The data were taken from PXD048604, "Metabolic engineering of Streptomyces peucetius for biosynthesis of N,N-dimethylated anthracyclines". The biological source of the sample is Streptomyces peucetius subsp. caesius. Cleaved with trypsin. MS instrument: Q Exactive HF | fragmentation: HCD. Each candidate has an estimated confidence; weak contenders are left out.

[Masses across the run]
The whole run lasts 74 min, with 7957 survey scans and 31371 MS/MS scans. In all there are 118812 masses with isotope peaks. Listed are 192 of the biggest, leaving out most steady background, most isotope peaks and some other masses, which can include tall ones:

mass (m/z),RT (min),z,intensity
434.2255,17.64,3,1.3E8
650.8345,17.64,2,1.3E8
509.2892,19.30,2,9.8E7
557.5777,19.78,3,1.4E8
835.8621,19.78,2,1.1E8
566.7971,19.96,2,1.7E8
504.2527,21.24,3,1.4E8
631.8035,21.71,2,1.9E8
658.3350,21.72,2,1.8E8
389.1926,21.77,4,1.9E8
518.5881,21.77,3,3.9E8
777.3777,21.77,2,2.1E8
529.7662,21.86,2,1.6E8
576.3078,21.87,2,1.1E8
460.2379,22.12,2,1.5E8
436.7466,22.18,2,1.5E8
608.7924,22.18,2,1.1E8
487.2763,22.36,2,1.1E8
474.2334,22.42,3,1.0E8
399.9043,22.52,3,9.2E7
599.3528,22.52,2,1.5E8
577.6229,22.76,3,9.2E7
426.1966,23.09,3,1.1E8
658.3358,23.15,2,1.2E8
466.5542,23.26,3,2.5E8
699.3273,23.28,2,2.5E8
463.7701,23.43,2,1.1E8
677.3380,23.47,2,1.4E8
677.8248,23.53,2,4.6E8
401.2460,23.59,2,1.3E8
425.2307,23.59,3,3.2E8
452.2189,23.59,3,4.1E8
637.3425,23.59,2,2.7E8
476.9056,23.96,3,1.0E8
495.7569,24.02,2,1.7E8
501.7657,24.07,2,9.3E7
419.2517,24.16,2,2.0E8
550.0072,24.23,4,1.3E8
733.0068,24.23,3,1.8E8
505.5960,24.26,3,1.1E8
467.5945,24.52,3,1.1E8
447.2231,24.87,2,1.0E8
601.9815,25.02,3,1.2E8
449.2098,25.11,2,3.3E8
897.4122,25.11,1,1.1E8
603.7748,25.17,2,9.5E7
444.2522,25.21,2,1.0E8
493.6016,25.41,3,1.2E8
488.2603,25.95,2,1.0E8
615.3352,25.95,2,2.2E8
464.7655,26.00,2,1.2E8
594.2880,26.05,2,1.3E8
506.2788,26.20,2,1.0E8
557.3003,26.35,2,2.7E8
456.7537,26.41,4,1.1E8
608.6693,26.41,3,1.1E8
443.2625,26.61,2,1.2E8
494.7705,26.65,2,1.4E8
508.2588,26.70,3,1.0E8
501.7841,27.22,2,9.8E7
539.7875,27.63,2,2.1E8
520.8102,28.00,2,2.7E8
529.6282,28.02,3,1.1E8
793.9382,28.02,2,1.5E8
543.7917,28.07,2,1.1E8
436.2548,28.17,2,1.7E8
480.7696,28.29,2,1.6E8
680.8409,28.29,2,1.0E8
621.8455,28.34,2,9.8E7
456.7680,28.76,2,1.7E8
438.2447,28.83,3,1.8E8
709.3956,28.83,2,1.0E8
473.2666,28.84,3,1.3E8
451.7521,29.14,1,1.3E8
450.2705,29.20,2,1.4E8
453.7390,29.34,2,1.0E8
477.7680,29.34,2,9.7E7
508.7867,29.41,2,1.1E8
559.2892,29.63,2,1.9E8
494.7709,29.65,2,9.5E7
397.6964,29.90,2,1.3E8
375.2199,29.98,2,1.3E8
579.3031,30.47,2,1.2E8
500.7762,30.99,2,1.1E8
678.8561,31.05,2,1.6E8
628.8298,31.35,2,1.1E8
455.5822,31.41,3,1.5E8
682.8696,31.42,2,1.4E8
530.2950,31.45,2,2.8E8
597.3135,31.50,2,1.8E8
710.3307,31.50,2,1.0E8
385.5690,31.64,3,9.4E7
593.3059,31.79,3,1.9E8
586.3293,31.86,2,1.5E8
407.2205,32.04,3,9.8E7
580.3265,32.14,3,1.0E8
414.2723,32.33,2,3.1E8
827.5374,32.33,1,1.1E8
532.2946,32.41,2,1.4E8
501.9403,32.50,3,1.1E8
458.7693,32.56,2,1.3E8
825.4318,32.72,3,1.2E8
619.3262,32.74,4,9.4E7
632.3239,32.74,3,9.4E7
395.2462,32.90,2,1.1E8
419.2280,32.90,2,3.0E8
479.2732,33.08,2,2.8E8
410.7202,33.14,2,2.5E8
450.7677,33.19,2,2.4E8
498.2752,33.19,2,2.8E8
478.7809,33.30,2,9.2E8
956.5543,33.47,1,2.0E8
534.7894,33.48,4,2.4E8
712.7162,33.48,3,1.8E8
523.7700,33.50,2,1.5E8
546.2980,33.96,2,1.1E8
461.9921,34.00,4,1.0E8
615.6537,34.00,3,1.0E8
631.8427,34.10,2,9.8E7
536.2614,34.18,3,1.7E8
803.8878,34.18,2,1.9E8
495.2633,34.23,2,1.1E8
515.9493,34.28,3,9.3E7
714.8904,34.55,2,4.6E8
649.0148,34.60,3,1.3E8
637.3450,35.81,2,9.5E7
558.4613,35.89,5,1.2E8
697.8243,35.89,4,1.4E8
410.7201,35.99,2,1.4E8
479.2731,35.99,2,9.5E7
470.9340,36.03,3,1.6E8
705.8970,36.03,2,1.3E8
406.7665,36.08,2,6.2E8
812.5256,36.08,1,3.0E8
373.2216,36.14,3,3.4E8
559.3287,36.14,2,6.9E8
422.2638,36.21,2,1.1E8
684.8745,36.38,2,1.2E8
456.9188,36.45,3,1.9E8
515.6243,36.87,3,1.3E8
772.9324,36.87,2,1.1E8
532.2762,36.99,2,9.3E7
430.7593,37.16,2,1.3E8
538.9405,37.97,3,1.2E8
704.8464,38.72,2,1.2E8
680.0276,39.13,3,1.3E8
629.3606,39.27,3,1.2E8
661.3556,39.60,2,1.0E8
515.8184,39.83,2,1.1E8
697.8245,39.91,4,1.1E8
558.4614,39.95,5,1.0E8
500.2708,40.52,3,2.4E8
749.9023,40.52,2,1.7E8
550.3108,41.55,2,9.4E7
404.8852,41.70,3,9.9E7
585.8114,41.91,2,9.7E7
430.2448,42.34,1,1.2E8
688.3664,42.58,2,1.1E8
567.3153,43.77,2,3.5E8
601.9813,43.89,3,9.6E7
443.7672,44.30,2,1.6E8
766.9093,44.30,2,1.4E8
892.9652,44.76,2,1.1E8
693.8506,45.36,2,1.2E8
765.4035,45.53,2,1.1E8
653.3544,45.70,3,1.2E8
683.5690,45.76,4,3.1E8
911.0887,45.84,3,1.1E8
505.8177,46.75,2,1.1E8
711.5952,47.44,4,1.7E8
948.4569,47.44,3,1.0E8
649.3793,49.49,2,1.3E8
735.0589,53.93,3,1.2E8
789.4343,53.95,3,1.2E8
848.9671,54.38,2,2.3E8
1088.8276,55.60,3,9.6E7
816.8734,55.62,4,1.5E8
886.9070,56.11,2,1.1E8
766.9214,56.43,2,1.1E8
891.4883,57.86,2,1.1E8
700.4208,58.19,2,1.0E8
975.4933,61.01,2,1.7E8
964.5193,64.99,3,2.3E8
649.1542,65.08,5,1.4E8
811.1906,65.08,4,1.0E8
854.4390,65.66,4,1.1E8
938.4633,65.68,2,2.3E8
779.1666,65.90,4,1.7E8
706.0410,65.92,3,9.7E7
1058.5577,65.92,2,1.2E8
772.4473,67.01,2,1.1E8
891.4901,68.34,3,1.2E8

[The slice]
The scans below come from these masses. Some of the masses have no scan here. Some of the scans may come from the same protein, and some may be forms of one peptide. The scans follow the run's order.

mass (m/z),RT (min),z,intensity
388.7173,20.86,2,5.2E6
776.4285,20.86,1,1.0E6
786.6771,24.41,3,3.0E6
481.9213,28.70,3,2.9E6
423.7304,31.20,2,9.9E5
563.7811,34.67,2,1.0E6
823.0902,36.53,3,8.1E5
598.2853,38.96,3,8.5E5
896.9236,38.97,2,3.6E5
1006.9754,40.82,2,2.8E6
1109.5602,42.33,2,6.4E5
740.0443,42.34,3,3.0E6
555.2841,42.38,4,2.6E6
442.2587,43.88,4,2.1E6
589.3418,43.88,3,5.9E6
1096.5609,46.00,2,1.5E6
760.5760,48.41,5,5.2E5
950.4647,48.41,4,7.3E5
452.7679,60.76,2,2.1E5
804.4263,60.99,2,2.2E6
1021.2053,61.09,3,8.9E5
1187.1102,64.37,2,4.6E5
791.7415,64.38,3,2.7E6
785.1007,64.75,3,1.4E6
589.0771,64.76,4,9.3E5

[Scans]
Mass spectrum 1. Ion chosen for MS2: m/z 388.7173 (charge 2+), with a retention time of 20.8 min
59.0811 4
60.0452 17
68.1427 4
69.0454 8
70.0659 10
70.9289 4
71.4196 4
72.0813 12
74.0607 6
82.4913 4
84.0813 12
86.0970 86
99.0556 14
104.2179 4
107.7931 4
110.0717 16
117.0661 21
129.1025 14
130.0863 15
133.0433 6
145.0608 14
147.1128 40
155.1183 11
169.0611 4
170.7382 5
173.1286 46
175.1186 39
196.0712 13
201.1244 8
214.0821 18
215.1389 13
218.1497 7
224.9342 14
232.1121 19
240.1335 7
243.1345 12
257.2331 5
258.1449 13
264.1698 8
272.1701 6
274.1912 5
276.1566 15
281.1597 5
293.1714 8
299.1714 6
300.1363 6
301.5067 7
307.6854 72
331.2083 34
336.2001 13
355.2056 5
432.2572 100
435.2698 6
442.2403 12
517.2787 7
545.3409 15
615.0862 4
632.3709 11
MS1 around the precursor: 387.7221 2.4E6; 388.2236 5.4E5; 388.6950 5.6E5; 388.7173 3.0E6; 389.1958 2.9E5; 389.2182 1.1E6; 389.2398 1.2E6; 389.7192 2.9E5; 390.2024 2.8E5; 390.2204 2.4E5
Call: GSSITGVR
Estimated probability: 99%
Next best: nothing close
Identified fragments:
immonium S: 60.0452
immonium V: 72.0813
immonium T: 74.0607
immonium L/I: 86.0970
a2: 117.0661
b2: 145.0608
int. SI-28: 173.1286
y1: 175.1186
int. SI: 201.1244
b3-18: 214.0821
int. IT: 215.1389
int. TGV-18: 240.1335
int. TGV: 258.1449
y5-18(2+): 264.1698
y2: 274.1912
y6-18(2+): 307.6854
y3: 331.2083
y4: 432.2572
y5: 545.3409
y6: 632.3709

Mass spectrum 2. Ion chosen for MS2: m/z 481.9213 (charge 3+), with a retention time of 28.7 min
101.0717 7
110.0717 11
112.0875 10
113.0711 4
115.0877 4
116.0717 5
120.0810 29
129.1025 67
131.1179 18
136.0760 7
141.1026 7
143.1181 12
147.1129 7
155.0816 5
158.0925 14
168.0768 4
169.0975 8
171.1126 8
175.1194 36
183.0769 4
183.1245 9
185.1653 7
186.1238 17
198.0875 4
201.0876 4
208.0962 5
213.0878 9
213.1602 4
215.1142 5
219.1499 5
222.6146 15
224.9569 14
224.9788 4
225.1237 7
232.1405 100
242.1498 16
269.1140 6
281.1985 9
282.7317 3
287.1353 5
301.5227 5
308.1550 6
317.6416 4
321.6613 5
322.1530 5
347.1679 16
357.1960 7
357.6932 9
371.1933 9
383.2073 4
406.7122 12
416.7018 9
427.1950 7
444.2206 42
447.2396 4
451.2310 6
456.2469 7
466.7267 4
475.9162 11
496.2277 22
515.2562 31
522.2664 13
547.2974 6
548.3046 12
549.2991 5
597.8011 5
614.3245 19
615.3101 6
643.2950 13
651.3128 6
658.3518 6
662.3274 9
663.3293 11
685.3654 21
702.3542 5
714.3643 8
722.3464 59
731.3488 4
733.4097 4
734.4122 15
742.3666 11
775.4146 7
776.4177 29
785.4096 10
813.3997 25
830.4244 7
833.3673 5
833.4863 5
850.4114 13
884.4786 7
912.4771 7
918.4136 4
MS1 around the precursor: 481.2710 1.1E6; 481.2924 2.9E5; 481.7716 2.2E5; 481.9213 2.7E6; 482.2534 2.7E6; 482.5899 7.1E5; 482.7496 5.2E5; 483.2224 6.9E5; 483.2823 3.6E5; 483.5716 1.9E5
Call: QGGNRFVAVAPDGR
Estimated probability: 99%
Next best: nothing close
Identified fragments:
a1: 101.0717
immonium R-17: 112.0875
immonium F: 120.0810
int. AP-28: 141.1026
int. VA-28: 143.1181
a2: 158.0925
b2-18: 168.0768
int. AP: 169.0975
int. VA: 171.1126
y1: 175.1194
int. PD: 213.0878
a3: 215.1142
y4(2+): 222.6146
y2: 232.1405
b6-18(2+): 321.6613
b6-17(2+): 322.1530
y3: 347.1679
b7-18(2+): 371.1933
b8-18(2+): 406.7122
y4-17: 427.1950
y4: 444.2206
b9-18(2+): 456.2469
precursor-18(3+): 475.9162
b5-17: 496.2277
y5: 515.2562
b11(2+): 549.2991
b12-18(2+): 597.8011
y6: 614.3245
b6-17: 643.2950
y13(2+): 658.3518
y7: 685.3654
b7-17: 742.3666
b8-17: 813.3997
b8: 830.4244
b9-17: 912.4771
Another precursor seems to contribute: IQAEAFER, 2+, precursor 482.25. Ions: b2 242.1498, y3 451.2310, y4 522.2664, y5 651.3128, y6 722.3464, y7 850.4114

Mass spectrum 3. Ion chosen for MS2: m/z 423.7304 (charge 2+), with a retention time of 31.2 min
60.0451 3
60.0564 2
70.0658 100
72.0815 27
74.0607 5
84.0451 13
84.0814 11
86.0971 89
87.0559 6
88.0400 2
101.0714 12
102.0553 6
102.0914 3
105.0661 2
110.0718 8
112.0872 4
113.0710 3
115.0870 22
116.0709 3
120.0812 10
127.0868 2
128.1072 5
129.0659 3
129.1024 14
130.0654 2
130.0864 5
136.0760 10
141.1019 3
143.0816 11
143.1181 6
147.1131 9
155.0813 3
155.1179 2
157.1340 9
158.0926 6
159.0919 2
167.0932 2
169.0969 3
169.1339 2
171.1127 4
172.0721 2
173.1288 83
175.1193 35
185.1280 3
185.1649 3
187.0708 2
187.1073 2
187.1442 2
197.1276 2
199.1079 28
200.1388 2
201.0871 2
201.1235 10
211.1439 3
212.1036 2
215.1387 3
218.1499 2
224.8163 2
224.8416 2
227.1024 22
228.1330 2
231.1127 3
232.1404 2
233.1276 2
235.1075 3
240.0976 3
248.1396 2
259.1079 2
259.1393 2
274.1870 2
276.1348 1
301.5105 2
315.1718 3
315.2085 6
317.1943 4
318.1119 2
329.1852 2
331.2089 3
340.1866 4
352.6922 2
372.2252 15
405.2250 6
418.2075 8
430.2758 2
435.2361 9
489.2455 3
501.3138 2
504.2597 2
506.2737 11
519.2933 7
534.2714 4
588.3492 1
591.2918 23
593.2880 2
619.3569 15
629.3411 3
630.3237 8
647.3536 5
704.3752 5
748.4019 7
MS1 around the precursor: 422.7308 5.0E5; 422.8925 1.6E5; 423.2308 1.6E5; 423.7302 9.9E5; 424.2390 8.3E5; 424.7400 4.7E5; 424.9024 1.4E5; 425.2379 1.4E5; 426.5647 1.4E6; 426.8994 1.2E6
Call: AALGEMVR
Estimated probability: 99%
Next best: nothing close
Source protein: DEAD/DEAH box helicase (OGH68_06810, A0ABY6I5E1)
Identified fragments:
immonium V: 72.0815
immonium E-18: 84.0451
immonium L/I: 86.0971
immonium E: 102.0553
immonium R-17: 112.0872
a2: 115.0870
b2: 143.0816
y1-17: 158.0926
y1: 175.1193
y2: 274.1870
int. GEM: 318.1119
y6(2+): 352.6922
y3: 405.2250
y4: 534.2714
y5: 591.2918
y6: 704.3752

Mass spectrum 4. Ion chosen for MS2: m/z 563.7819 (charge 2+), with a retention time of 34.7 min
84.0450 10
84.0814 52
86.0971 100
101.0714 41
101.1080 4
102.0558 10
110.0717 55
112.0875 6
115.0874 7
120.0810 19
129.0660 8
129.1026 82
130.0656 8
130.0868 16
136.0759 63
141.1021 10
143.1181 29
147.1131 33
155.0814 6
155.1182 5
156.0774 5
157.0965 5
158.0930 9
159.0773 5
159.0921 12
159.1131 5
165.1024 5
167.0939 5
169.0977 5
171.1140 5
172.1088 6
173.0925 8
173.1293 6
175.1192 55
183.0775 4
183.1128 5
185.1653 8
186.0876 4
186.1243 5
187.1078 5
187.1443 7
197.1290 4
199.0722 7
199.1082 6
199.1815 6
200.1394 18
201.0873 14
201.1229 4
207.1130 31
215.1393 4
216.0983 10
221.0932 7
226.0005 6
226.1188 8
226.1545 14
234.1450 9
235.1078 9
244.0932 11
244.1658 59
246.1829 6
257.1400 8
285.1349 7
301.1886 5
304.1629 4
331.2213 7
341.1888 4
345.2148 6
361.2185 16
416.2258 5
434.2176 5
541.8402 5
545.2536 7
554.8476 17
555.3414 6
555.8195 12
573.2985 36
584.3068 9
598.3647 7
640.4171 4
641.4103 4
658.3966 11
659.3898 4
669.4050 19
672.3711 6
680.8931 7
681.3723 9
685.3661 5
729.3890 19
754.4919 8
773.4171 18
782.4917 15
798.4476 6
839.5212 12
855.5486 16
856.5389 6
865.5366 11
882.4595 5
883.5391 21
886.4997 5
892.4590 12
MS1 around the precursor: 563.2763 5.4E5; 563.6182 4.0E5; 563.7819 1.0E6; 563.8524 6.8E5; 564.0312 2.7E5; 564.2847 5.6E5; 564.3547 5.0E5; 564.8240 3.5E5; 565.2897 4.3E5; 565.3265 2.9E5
Call: AYYGVPDSVR
Estimated probability: 99%
Next best: nothing close
Source protein: 5'-3' exonuclease (OGH68_06780, A0ABY6II49)
Identified fragments:
immonium R-17: 112.0875
immonium Y: 136.0759
y1-17: 158.0930
y1: 175.1192
a2: 207.1130
b2: 235.1078
y3: 361.2185
y5: 573.2985
y6: 672.3711
y7: 729.3890
y8: 892.4590
Another precursor seems to contribute: SRALGIALTPK, 2+, precursor 563.85. Ions: y1 147.1131, y2 244.1658, y3 345.2148, b6 598.3647, b7 669.4050, b8 782.4917, b9 883.5391

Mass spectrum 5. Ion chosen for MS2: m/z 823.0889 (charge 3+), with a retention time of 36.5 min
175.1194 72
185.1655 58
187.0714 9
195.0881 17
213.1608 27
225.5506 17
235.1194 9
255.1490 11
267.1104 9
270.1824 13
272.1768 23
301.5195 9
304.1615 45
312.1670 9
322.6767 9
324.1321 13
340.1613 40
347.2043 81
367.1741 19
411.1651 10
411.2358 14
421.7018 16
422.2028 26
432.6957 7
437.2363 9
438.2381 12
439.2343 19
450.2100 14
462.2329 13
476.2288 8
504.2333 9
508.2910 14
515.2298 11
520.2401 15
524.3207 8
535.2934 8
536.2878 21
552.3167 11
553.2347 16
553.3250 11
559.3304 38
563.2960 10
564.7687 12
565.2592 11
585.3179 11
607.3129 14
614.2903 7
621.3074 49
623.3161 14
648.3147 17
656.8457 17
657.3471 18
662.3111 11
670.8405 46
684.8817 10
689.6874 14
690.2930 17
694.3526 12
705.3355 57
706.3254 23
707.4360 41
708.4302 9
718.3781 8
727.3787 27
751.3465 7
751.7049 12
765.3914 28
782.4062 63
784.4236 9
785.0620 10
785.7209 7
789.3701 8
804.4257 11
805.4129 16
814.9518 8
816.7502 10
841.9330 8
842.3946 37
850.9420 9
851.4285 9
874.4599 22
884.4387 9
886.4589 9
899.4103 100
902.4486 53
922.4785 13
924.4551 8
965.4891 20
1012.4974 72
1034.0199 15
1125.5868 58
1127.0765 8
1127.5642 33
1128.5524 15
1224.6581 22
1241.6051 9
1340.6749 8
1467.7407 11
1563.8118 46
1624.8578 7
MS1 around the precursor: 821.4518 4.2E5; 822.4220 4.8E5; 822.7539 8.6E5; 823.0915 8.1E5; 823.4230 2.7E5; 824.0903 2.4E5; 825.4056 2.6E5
Call: LVGEHSAAHPGGQVLLGHGWDATR selected as M+2
Estimated probability: 99%
Next best: nothing close
Identified fragments:
y1: 175.1194
a2: 185.1655
int. GE: 187.0714
int. GH: 195.0881
b2: 213.1608
int. HP: 235.1194
int. EH: 267.1104
b3: 270.1824
b6(2+): 312.1670
int. GEH: 324.1321
int. PGGQ: 340.1613
y3: 347.2043
int. HSAA: 367.1741
int. GEHS: 411.1651
y7(2+): 421.7018
y7(2+)+i: 422.2028
int. PGGQV: 439.2343
y8(2+): 450.2100
y4: 462.2329
a5: 508.2910
b5: 536.2878
int. PGGQVL: 552.3167
int. PGGQVL+i: 553.3250
y10(2+): 563.2960
b13(2+): 621.3074
b6: 623.3161
y5: 648.3147
b14(2+): 670.8405
b7: 694.3526
y6: 705.3355
b15-18(2+): 718.3781
b15(2+): 727.3787
y22(3+): 751.7049
b8: 765.3914
y15(2+): 782.4062
precursor-17(3+): 816.7502
y16-18(2+): 841.9330
y7: 842.3946
y16(2+): 850.9420
a9: 874.4599
b9-18: 884.4387
y17(2+): 886.4589
y8: 899.4103
b9: 902.4486
y19(2+): 965.4891
y9: 1012.4974
y20(2+): 1034.0199
y10: 1125.5868
y11: 1224.6581
b13: 1241.6051
b14: 1340.6749
y15: 1563.8118

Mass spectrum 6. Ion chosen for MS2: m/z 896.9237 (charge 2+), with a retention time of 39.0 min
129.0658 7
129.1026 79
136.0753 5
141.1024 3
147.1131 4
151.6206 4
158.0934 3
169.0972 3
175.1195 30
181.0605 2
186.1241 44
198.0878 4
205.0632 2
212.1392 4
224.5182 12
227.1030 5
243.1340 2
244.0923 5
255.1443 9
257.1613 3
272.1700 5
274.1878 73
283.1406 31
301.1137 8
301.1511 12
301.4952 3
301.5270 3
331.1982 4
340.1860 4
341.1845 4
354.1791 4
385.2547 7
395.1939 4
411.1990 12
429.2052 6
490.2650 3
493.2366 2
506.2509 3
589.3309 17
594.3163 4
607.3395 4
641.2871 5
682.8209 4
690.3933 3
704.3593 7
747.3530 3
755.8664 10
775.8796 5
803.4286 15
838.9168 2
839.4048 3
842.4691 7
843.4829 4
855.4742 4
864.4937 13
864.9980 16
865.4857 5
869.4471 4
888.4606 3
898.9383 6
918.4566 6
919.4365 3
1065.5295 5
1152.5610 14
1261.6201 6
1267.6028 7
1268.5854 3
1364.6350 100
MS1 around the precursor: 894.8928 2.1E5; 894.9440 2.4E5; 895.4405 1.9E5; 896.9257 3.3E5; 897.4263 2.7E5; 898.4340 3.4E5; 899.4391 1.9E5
Call: GADGKPDSFDVDVTDVR
Estimated probability: 99%
Next best: nothing close
Identified fragments:
b2: 129.0658
y1-17: 158.0934
y1: 175.1195
int. GK: 186.1241
b3: 244.0923
y2-17: 257.1613
y2: 274.1878
b4: 301.1137
int. DGK: 301.1511
int. KPD: 341.1845
b5-18: 411.1990
b5: 429.2052
y4: 490.2650
y5: 589.3309
b7: 641.2871
y12(2+): 682.8209
y6: 704.3593
y7: 803.4286
y8: 918.4566
y9: 1065.5295
y10: 1152.5610
y11: 1267.6028
y12: 1364.6350

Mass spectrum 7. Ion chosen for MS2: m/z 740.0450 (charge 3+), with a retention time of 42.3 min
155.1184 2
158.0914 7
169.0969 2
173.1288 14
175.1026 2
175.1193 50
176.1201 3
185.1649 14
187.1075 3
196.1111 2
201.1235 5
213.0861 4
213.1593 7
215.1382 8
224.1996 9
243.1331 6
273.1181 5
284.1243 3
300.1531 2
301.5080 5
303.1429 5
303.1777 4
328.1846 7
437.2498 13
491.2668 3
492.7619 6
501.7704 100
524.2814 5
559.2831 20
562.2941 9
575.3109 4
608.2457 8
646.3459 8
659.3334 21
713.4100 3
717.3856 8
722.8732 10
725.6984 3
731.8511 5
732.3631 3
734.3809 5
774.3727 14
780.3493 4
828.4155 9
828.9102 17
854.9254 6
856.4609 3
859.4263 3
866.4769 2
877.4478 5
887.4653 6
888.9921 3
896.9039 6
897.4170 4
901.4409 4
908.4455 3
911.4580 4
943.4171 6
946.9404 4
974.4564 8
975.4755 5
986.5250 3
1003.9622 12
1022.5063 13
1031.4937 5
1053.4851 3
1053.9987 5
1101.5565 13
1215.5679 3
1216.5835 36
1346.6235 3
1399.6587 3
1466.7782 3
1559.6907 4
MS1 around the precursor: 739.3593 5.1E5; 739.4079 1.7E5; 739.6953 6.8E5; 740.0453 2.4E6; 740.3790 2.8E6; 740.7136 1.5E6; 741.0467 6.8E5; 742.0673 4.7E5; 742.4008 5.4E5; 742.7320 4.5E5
Call: LEYRPDLVDDERAAATLDR
Estimated probability: 99%
Next best: nothing close
Identified fragments:
y1-17: 158.0914
y1: 175.1193
int. LV-28: 185.1649
int. PD: 213.0861
int. LV: 213.1593
a2: 215.1382
b2: 243.1331
y2-17: 273.1181
int. DLV: 328.1846
y8(2+): 437.2498
y9-18(2+): 492.7619
y9(2+): 501.7704
y10(2+): 559.2831
b4: 562.2941
y5: 575.3109
y6: 646.3459
y17(3+): 659.3334
y7: 717.3856
y13(2+): 722.8732
b6: 774.3727
y15(2+): 828.9102
y8-17: 856.4609
b7: 887.4653
b16(2+): 908.4455
b8: 986.5250
b18(2+): 1022.5063
b9: 1101.5565
y11-17: 1215.5679
b10: 1216.5835

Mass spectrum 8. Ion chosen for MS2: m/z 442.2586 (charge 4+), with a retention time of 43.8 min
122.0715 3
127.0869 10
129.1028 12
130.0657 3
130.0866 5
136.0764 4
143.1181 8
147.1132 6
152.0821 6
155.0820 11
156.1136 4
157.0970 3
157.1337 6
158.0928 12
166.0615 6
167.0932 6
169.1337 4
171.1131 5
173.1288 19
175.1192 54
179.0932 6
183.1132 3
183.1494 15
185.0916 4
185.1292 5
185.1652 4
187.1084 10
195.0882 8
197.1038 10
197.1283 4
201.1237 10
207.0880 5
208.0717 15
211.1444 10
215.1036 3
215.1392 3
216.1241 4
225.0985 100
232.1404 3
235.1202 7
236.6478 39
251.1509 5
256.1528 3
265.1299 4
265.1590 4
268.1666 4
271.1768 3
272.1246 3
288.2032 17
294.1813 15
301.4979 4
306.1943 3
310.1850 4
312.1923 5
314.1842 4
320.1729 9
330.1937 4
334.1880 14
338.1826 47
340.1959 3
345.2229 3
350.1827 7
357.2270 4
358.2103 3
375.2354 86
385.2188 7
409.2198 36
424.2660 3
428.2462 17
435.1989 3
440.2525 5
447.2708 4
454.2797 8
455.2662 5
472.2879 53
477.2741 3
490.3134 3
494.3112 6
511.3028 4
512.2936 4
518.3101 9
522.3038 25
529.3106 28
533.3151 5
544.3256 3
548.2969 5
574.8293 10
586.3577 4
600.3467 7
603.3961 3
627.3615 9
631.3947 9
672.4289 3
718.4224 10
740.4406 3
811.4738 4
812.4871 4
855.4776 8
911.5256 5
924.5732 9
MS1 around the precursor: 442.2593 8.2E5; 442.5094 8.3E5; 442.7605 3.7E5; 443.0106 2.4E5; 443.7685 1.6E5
Call: SHLALPVHPLTAGPSLR
Estimated probability: 99%
Next best: nothing close
Identified fragments:
int. GP-28: 127.0869
int. GP: 155.0820
int. PS-28: 157.0970
int. LA-28: 157.1337
y1-17: 158.0928
int. PV-28: 169.1337
int. SL-28: 173.1288
y1: 175.1192
int. SL-18: 183.1132
int. LP-28: 183.1494
int. PS: 185.0916
int. LA: 185.1292
a2: 197.1038
int. PV: 197.1283
int. SL: 201.1237
b2-18: 207.0880
int. LP: 211.1444
int. LT: 215.1392
b2: 225.0985
int. HP: 235.1202
y4(2+): 236.6478
int. HL: 251.1509
y5-18(2+): 256.1528
y5(2+): 265.1590
y2-17: 271.1768
y2: 288.2032
int. PLT-18: 294.1813
b6(2+): 310.1850
int. PLT: 312.1923
b3-18: 320.1729
int. PVH: 334.1880
b3: 338.1826
y3-18: 357.2270
y3-17: 358.2103
y3: 375.2354
b4: 409.2198
b8(2+): 428.2462
int. PLTAG: 440.2525
int. LPVH: 447.2708
y4-18: 454.2797
y4-17: 455.2662
y4: 472.2879
a5: 494.3112
y5-18: 511.3028
b5: 522.3038
y5: 529.3106
b10(2+): 533.3151
int. PVHPL: 544.3256
b11-18(2+): 574.8293
y6: 600.3467
b7: 718.4224
b8: 855.4776
y9: 911.5256

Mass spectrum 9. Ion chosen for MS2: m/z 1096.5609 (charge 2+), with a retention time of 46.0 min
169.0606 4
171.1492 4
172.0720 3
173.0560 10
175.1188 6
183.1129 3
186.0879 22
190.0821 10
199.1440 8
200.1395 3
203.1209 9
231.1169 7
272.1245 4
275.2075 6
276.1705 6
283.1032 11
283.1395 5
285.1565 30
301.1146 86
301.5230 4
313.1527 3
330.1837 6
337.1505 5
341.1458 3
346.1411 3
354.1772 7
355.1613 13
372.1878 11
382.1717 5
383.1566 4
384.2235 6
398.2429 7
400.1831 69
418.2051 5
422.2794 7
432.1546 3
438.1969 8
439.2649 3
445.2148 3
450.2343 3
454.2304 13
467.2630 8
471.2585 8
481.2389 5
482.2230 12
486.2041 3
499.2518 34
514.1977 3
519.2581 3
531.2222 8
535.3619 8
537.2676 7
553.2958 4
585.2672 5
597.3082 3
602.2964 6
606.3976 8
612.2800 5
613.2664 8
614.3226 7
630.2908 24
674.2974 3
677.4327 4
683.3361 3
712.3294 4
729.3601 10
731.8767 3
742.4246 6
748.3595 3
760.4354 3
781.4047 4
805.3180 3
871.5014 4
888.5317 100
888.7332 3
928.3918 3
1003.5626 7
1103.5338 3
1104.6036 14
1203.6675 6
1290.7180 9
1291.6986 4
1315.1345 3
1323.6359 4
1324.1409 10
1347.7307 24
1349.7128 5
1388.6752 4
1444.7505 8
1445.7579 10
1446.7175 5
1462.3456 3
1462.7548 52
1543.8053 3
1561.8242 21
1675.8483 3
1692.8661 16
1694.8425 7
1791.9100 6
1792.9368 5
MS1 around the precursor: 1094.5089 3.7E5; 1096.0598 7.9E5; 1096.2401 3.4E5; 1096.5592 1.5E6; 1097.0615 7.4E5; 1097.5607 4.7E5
Call: none found

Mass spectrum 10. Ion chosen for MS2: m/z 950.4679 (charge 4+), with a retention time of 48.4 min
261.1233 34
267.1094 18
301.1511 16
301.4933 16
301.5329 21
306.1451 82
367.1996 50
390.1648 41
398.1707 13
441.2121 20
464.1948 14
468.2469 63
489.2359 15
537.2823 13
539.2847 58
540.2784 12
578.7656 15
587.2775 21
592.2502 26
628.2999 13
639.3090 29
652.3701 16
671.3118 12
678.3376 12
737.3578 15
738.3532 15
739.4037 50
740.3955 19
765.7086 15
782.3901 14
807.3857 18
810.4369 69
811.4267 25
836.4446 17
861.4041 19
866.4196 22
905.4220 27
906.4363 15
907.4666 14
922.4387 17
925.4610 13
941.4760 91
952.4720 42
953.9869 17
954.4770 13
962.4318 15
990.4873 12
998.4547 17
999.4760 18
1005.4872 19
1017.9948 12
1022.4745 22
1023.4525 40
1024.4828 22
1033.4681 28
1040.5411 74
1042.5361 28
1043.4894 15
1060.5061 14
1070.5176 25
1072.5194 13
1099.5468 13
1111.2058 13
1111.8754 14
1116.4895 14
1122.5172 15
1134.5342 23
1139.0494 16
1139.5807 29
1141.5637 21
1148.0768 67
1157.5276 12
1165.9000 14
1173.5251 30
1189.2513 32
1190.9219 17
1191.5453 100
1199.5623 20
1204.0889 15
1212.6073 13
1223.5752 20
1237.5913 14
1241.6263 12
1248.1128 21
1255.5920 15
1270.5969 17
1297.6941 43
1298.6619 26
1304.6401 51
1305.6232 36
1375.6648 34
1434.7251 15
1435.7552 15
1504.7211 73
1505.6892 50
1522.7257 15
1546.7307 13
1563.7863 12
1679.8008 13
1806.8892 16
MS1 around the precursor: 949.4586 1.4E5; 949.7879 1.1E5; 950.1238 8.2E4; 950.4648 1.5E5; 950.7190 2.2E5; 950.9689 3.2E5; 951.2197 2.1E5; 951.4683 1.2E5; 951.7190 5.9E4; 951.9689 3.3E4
Call: AYAYAVEHGATGIAEPYEVKDEHGTVVMASIATYGK
Estimated probability: 99%
Next best: nothing close
Identified fragments:
int. PY: 261.1233
int. EH: 267.1094
b3: 306.1451
y3: 367.1996
int. EPY: 390.1648
int. YAY: 398.1707
y4: 468.2469
int. PYEV: 489.2359
y5: 539.2847
b12-18(2+): 587.2775
b6: 639.3090
y6: 652.3701
y7: 739.4037
y21(3+): 765.7086
y15(2+): 782.3901
y8: 810.4369
b8: 905.4220
y9: 941.4760
b9: 962.4318
a10: 1005.4872
y19(2+): 1017.9948
b10: 1033.4681
y10: 1040.5411
y20(2+): 1099.5468
b32(3+): 1111.2058
b11-18: 1116.4895
b11: 1134.5342
y21-18(2+): 1139.0494
y21(2+): 1148.0768
b12-18: 1173.5251
b12: 1191.5453
y22-17(2+): 1204.0889
y22(2+): 1212.6073
y23(2+): 1248.1128
y13: 1297.6941
b13: 1304.6401
b14: 1375.6648
y14: 1434.7251
b15: 1504.7211
y15-17: 1546.7307
y15: 1563.7863
y17: 1806.8892

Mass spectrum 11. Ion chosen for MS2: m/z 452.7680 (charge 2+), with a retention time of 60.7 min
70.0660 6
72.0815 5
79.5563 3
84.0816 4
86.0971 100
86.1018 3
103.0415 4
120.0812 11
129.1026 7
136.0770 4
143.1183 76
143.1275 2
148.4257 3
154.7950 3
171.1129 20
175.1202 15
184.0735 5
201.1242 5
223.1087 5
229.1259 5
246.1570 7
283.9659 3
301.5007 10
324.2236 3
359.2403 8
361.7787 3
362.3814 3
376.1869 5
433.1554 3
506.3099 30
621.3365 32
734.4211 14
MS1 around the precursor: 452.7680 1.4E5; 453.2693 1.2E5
Call: GLLDFIAR
Estimated probability: 99%
Next best: nothing close
Source protein: 5'-3' exonuclease (OGH68_06780, A0ABY6II49)
Identified fragments:
immonium L/I: 86.0971
immonium F: 120.0812
a2: 143.1183
b2: 171.1129
y1: 175.1202
y2: 246.1570
y3: 359.2403
int. LDF: 376.1869
y4: 506.3099
y5: 621.3365
y6: 734.4211

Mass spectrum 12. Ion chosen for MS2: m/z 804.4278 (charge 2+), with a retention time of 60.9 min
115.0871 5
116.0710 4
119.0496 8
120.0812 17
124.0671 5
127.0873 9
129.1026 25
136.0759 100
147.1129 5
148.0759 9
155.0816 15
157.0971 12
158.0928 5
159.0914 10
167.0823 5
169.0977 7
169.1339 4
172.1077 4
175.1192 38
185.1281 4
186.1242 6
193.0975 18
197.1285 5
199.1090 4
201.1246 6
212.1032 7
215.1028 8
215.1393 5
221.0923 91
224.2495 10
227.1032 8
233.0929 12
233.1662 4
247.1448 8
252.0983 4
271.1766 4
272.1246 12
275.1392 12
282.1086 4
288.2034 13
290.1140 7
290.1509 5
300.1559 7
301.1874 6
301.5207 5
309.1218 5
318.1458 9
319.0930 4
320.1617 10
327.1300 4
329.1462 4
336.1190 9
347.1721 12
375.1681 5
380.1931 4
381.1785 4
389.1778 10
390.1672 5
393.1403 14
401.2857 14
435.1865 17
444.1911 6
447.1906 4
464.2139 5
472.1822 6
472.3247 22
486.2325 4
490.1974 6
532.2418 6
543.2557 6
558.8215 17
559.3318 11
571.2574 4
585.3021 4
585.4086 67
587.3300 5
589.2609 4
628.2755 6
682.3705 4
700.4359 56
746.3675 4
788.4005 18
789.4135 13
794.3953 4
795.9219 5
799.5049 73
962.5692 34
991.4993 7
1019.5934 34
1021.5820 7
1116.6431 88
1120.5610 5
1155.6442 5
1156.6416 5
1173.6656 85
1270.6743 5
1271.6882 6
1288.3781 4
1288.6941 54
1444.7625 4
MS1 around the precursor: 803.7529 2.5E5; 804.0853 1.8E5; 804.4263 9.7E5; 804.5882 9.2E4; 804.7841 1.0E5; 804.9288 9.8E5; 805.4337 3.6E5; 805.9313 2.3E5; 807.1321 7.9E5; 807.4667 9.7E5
Call: YGVDGPGYVDLALLR
Estimated probability: 99%
Next best: nothing close
Source protein: 5'-3' exonuclease (OGH68_06780, A0ABY6II49)
Identified fragments:
int. GP-28: 127.0873
int. GV-28: 129.1026
immonium Y: 136.0759
int. GP: 155.0816
int. GV: 157.0971
y1-17: 158.0928
y1: 175.1192
int. LA: 185.1281
a2: 193.0975
int. GPG: 212.1032
int. VD: 215.1028
b2: 221.0923
y2-17: 271.1766
int. GVD: 272.1246
y2: 288.2034
int. DLA: 300.1559
int. PGY: 318.1458
b3: 320.1617
int. DGPG: 327.1300
int. GVDG: 329.1462
int. GPGY: 375.1681
y3: 401.2857
b4: 435.1865
y4: 472.3247
int. PGYVD: 532.2418
y10(2+): 558.8215
b6-18: 571.2574
y5: 585.4086
y11(2+): 587.3300
b6: 589.2609
b7-18: 628.2755
y6: 700.4359
y7: 799.5049
y8: 962.5692
y9: 1019.5934
y10: 1116.6431
y11-18: 1155.6442
y11-17: 1156.6416
y11: 1173.6656
y12-18: 1270.6743
y12-18+i: 1271.6882
y12: 1288.6941

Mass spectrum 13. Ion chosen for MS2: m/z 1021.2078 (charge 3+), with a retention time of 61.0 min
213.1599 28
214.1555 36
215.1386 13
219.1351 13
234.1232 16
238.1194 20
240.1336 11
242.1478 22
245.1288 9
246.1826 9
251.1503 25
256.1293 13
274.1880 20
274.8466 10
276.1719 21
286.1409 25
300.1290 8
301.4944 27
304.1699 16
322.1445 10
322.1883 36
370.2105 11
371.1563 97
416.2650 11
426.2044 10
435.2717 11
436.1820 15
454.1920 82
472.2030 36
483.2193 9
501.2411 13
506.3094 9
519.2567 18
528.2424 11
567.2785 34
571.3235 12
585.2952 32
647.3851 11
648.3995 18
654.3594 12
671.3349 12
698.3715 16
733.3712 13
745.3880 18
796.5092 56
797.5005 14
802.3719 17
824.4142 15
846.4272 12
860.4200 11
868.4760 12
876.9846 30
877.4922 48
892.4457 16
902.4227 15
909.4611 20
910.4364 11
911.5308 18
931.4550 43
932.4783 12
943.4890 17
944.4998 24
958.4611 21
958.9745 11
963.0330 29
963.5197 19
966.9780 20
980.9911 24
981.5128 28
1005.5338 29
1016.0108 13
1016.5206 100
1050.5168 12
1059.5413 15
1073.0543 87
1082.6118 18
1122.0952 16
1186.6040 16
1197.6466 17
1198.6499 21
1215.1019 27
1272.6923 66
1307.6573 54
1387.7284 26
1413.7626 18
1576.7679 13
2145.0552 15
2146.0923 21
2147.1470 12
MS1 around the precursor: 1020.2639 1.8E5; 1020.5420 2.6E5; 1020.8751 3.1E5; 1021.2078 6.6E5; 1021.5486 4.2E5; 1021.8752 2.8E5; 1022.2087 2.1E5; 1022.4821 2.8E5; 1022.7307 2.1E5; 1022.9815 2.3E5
Call: not identified

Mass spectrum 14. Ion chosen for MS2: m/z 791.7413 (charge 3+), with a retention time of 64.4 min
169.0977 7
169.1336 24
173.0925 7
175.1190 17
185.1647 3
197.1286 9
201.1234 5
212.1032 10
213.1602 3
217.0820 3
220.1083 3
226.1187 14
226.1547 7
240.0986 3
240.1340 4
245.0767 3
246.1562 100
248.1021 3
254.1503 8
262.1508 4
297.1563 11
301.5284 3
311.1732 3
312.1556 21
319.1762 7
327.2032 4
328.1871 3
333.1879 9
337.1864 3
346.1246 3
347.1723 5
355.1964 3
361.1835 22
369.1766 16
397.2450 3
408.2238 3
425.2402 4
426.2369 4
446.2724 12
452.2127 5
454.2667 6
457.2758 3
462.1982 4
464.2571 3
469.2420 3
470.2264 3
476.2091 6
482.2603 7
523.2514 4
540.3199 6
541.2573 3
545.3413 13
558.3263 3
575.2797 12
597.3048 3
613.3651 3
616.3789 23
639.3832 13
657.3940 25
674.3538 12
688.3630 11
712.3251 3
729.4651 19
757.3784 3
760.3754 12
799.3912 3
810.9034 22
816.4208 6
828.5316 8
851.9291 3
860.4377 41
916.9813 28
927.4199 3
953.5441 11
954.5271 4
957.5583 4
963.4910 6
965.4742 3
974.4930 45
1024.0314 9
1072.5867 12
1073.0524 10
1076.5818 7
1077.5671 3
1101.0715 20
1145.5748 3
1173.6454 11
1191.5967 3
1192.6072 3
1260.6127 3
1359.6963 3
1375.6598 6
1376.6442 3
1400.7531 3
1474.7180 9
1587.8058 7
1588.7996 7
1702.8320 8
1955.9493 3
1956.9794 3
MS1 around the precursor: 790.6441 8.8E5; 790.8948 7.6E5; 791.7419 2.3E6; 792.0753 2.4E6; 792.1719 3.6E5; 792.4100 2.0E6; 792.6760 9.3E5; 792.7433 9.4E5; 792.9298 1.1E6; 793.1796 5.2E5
Call: ATGPVDIVTGDRDLFQLVDDAR
Estimated probability: 99%
Next best: nothing close
Source protein: 5'-3' exonuclease (OGH68_06780, A0ABY6II49)
Identified fragments:
int. PV-28: 169.1336
b2: 173.0925
y1: 175.1190
int. IV-28: 185.1647
int. PV: 197.1286
int. VT: 201.1234
b3-18: 212.1032
int. IV: 213.1602
y2: 246.1562
int. GPV: 254.1503
int. PVD: 312.1556
int. VDI: 328.1871
int. TGPV: 355.1964
y3: 361.1835
int. GPVD: 369.1766
b5-18: 408.2238
int. PVDI: 425.2402
b5: 426.2369
y4: 476.2091
b6-18: 523.2514
b6: 541.2573
y5: 575.2797
y11(2+): 674.3538
y6: 688.3630
y13(2+): 760.3754
y7-17: 799.3912
y14(2+): 810.9034
y7: 816.4208
y15-17(2+): 851.9291
y15(2+): 860.4377
y16(2+): 916.9813
y8: 963.4910
y17(2+): 974.4930
y18(2+): 1024.0314
y9: 1076.5818
y20(2+): 1101.0715
y10: 1191.5967
y10+i: 1192.6072
y15-17: 1702.8320

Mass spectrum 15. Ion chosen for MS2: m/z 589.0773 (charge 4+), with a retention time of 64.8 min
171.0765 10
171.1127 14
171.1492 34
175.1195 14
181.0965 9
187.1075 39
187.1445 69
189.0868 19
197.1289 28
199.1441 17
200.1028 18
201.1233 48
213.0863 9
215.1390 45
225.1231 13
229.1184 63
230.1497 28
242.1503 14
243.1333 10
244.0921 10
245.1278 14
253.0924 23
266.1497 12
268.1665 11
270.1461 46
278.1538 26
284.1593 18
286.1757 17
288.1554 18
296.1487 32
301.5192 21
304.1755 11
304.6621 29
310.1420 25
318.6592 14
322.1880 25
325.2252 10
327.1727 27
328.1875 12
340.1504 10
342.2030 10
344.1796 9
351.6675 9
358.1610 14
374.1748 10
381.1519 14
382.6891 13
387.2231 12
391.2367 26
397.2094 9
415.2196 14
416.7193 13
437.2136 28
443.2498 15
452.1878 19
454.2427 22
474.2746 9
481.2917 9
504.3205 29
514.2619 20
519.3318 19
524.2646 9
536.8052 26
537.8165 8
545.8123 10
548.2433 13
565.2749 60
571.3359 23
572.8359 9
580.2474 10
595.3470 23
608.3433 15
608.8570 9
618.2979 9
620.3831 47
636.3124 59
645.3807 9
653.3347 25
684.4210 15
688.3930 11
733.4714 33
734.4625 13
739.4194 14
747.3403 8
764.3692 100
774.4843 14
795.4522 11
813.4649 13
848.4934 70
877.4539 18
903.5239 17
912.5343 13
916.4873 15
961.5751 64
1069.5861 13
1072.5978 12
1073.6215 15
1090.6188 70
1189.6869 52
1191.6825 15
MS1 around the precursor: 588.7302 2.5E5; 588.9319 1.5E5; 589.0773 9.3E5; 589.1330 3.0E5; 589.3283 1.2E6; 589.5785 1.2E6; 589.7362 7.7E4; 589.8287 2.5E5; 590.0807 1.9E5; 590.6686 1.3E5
Call: ALHDQAQLTSVVEIDITKLMK
Estimated probability: 99%
Next best: nothing close
Identified fragments:
int. TS-18: 171.0765
int. VV-28: 171.1492
int. SV: 187.1075
int. LT-28: 187.1445
int. TS: 189.0868
int. LT-18: 197.1289
int. VV: 199.1441
int. QA: 200.1028
int. VE-28: 201.1233
int. LT: 215.1390
int. EI-18: 225.1231
int. VE: 229.1184
int. TK: 230.1497
int. QL: 242.1503
int. EI: 243.1333
int. DQ: 244.0921
int. HD: 253.0924
int. SVV-18: 268.1665
int. TSV-18: 270.1461
y2: 278.1538
int. SVV: 286.1757
int. TSV: 288.1554
b3-18: 304.1755
b6-17(2+): 310.1420
b6(2+): 318.6592
b3: 322.1880
int. VVE: 328.1875
int. EID-18: 340.1504
int. VEI: 342.2030
int. EID: 358.1610
b7-17(2+): 374.1748
int. HDQ: 381.1519
b7(2+): 382.6891
int. TSVV: 387.2231
y3: 391.2367
int. SVVE: 415.2196
b4: 437.2136
int. IDIT: 443.2498
int. HDQA: 452.1878
int. TKLM: 474.2746
y8(2+): 481.2917
y4: 519.3318
b10-18(2+): 524.2646
y9-18(2+): 536.8052
y9(2+): 545.8123
b5-17: 548.2433
b5: 565.2749
y10(2+): 595.3470
b6-18: 618.2979
y5: 620.3831
b6: 636.3124
y12(2+): 688.3930
y6: 733.4714
b7-17: 747.3403
b7: 764.3692
y7: 848.4934
b8: 877.4539
y8: 961.5751
y9-18: 1072.5978
y9: 1090.6188
y10: 1189.6869

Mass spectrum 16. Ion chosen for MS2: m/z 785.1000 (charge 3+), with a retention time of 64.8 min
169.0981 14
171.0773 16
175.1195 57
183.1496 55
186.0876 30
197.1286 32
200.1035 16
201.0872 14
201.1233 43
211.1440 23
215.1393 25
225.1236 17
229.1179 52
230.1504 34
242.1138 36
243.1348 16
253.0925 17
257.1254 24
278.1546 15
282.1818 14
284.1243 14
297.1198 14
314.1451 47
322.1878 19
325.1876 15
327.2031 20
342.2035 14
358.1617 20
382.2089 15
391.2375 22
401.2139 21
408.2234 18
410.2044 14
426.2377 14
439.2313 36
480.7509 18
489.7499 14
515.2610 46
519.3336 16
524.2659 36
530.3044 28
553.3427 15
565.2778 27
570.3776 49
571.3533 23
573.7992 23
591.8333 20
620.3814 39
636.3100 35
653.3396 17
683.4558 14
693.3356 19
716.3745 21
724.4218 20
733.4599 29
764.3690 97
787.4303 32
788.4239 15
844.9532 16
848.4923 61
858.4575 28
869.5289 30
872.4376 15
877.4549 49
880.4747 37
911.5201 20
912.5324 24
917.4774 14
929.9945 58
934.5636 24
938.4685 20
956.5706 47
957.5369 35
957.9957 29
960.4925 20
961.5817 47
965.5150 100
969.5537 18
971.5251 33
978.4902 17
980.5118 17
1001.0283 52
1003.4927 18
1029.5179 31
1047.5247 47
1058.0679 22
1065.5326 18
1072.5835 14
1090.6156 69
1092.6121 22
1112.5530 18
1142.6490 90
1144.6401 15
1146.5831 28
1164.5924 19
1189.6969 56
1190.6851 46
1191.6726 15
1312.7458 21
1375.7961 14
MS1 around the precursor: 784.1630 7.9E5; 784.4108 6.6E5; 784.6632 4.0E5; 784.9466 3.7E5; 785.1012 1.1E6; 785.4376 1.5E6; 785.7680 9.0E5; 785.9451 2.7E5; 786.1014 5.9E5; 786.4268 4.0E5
Same neutral mass as scan 15, at another charge and at about the same time. Recurring here: scan 15's y3, y4, y5, y6, y7, y8, y9 and y10.
Call: ALHDQAQLTSVVEIDITKLMK
Estimated probability: 99%
Next best: nothing close
Identified fragments:
y2: 278.1546
b3: 322.1878
int. VEI: 342.2035
int. EID: 358.1617
y3: 391.2375
b8(2+): 439.2313
b9-18(2+): 480.7509
b9(2+): 489.7499
y4: 519.3336
b10-18(2+): 524.2659
b5: 565.2778
b11-18(2+): 573.7992
y5: 620.3814
b6: 636.3100
y6: 733.4599
b7: 764.3690
y7: 848.4923
b16-18(2+): 858.4575
b8: 877.4549
b9-18: 960.4925
y8: 961.5817
b9: 978.4902
b10-18: 1047.5247
b10: 1065.5326
y9: 1090.6156
b11-18: 1146.5831
b11: 1164.5924
y10: 1189.6969
y12: 1375.7961

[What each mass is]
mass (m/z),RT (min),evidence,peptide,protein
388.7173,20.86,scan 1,GSSITGVR,-
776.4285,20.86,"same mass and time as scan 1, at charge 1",GSSITGVR,-
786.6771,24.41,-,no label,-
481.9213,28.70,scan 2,QGGNRFVAVAPDGR,-
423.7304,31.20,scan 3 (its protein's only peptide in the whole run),AALGEMVR,DEAD/DEAH box helicase (A0ABY6I5E1) (rests on one peptide)
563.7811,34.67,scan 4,AYYGVPDSVR,5'-3' exonuclease (A0ABY6II49)
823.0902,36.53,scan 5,LVGEHSAAHPGGQVLLGHGWDATR selected as M+2,-
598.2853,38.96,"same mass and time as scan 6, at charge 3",GADGKPDSFDVDVTDVR,-
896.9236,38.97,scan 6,GADGKPDSFDVDVTDVR,-
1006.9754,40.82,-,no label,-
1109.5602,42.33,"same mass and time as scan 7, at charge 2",LEYRPDLVDDERAAATLDR,-
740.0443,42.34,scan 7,LEYRPDLVDDERAAATLDR,-
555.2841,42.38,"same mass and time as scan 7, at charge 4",LEYRPDLVDDERAAATLDR,-
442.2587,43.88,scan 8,SHLALPVHPLTAGPSLR,-
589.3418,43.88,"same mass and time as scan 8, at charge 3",SHLALPVHPLTAGPSLR,-
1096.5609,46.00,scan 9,no label,-
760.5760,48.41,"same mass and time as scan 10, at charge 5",AYAYAVEHGATGIAEPYEVKDEHGTVVMASIATYGK,-
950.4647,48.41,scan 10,AYAYAVEHGATGIAEPYEVKDEHGTVVMASIATYGK,-
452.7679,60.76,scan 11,GLLDFIAR,5'-3' exonuclease (A0ABY6II49)
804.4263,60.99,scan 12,YGVDGPGYVDLALLR,5'-3' exonuclease (A0ABY6II49)
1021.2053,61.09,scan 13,no label,-
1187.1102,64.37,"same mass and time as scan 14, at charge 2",ATGPVDIVTGDRDLFQLVDDAR,5'-3' exonuclease (A0ABY6II49)
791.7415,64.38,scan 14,ATGPVDIVTGDRDLFQLVDDAR,5'-3' exonuclease (A0ABY6II49)
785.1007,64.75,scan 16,ALHDQAQLTSVVEIDITKLMK,-
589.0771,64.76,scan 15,ALHDQAQLTSVVEIDITKLMK,-

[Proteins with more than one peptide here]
- Scans 4, 11, 12 and 14: 4 peptides of 5'-3' exonuclease (OGH68_06780, A0ABY6II49). These scans cover residues 12-21, 33-40, 129-150 and 176-190 of its 301 residues.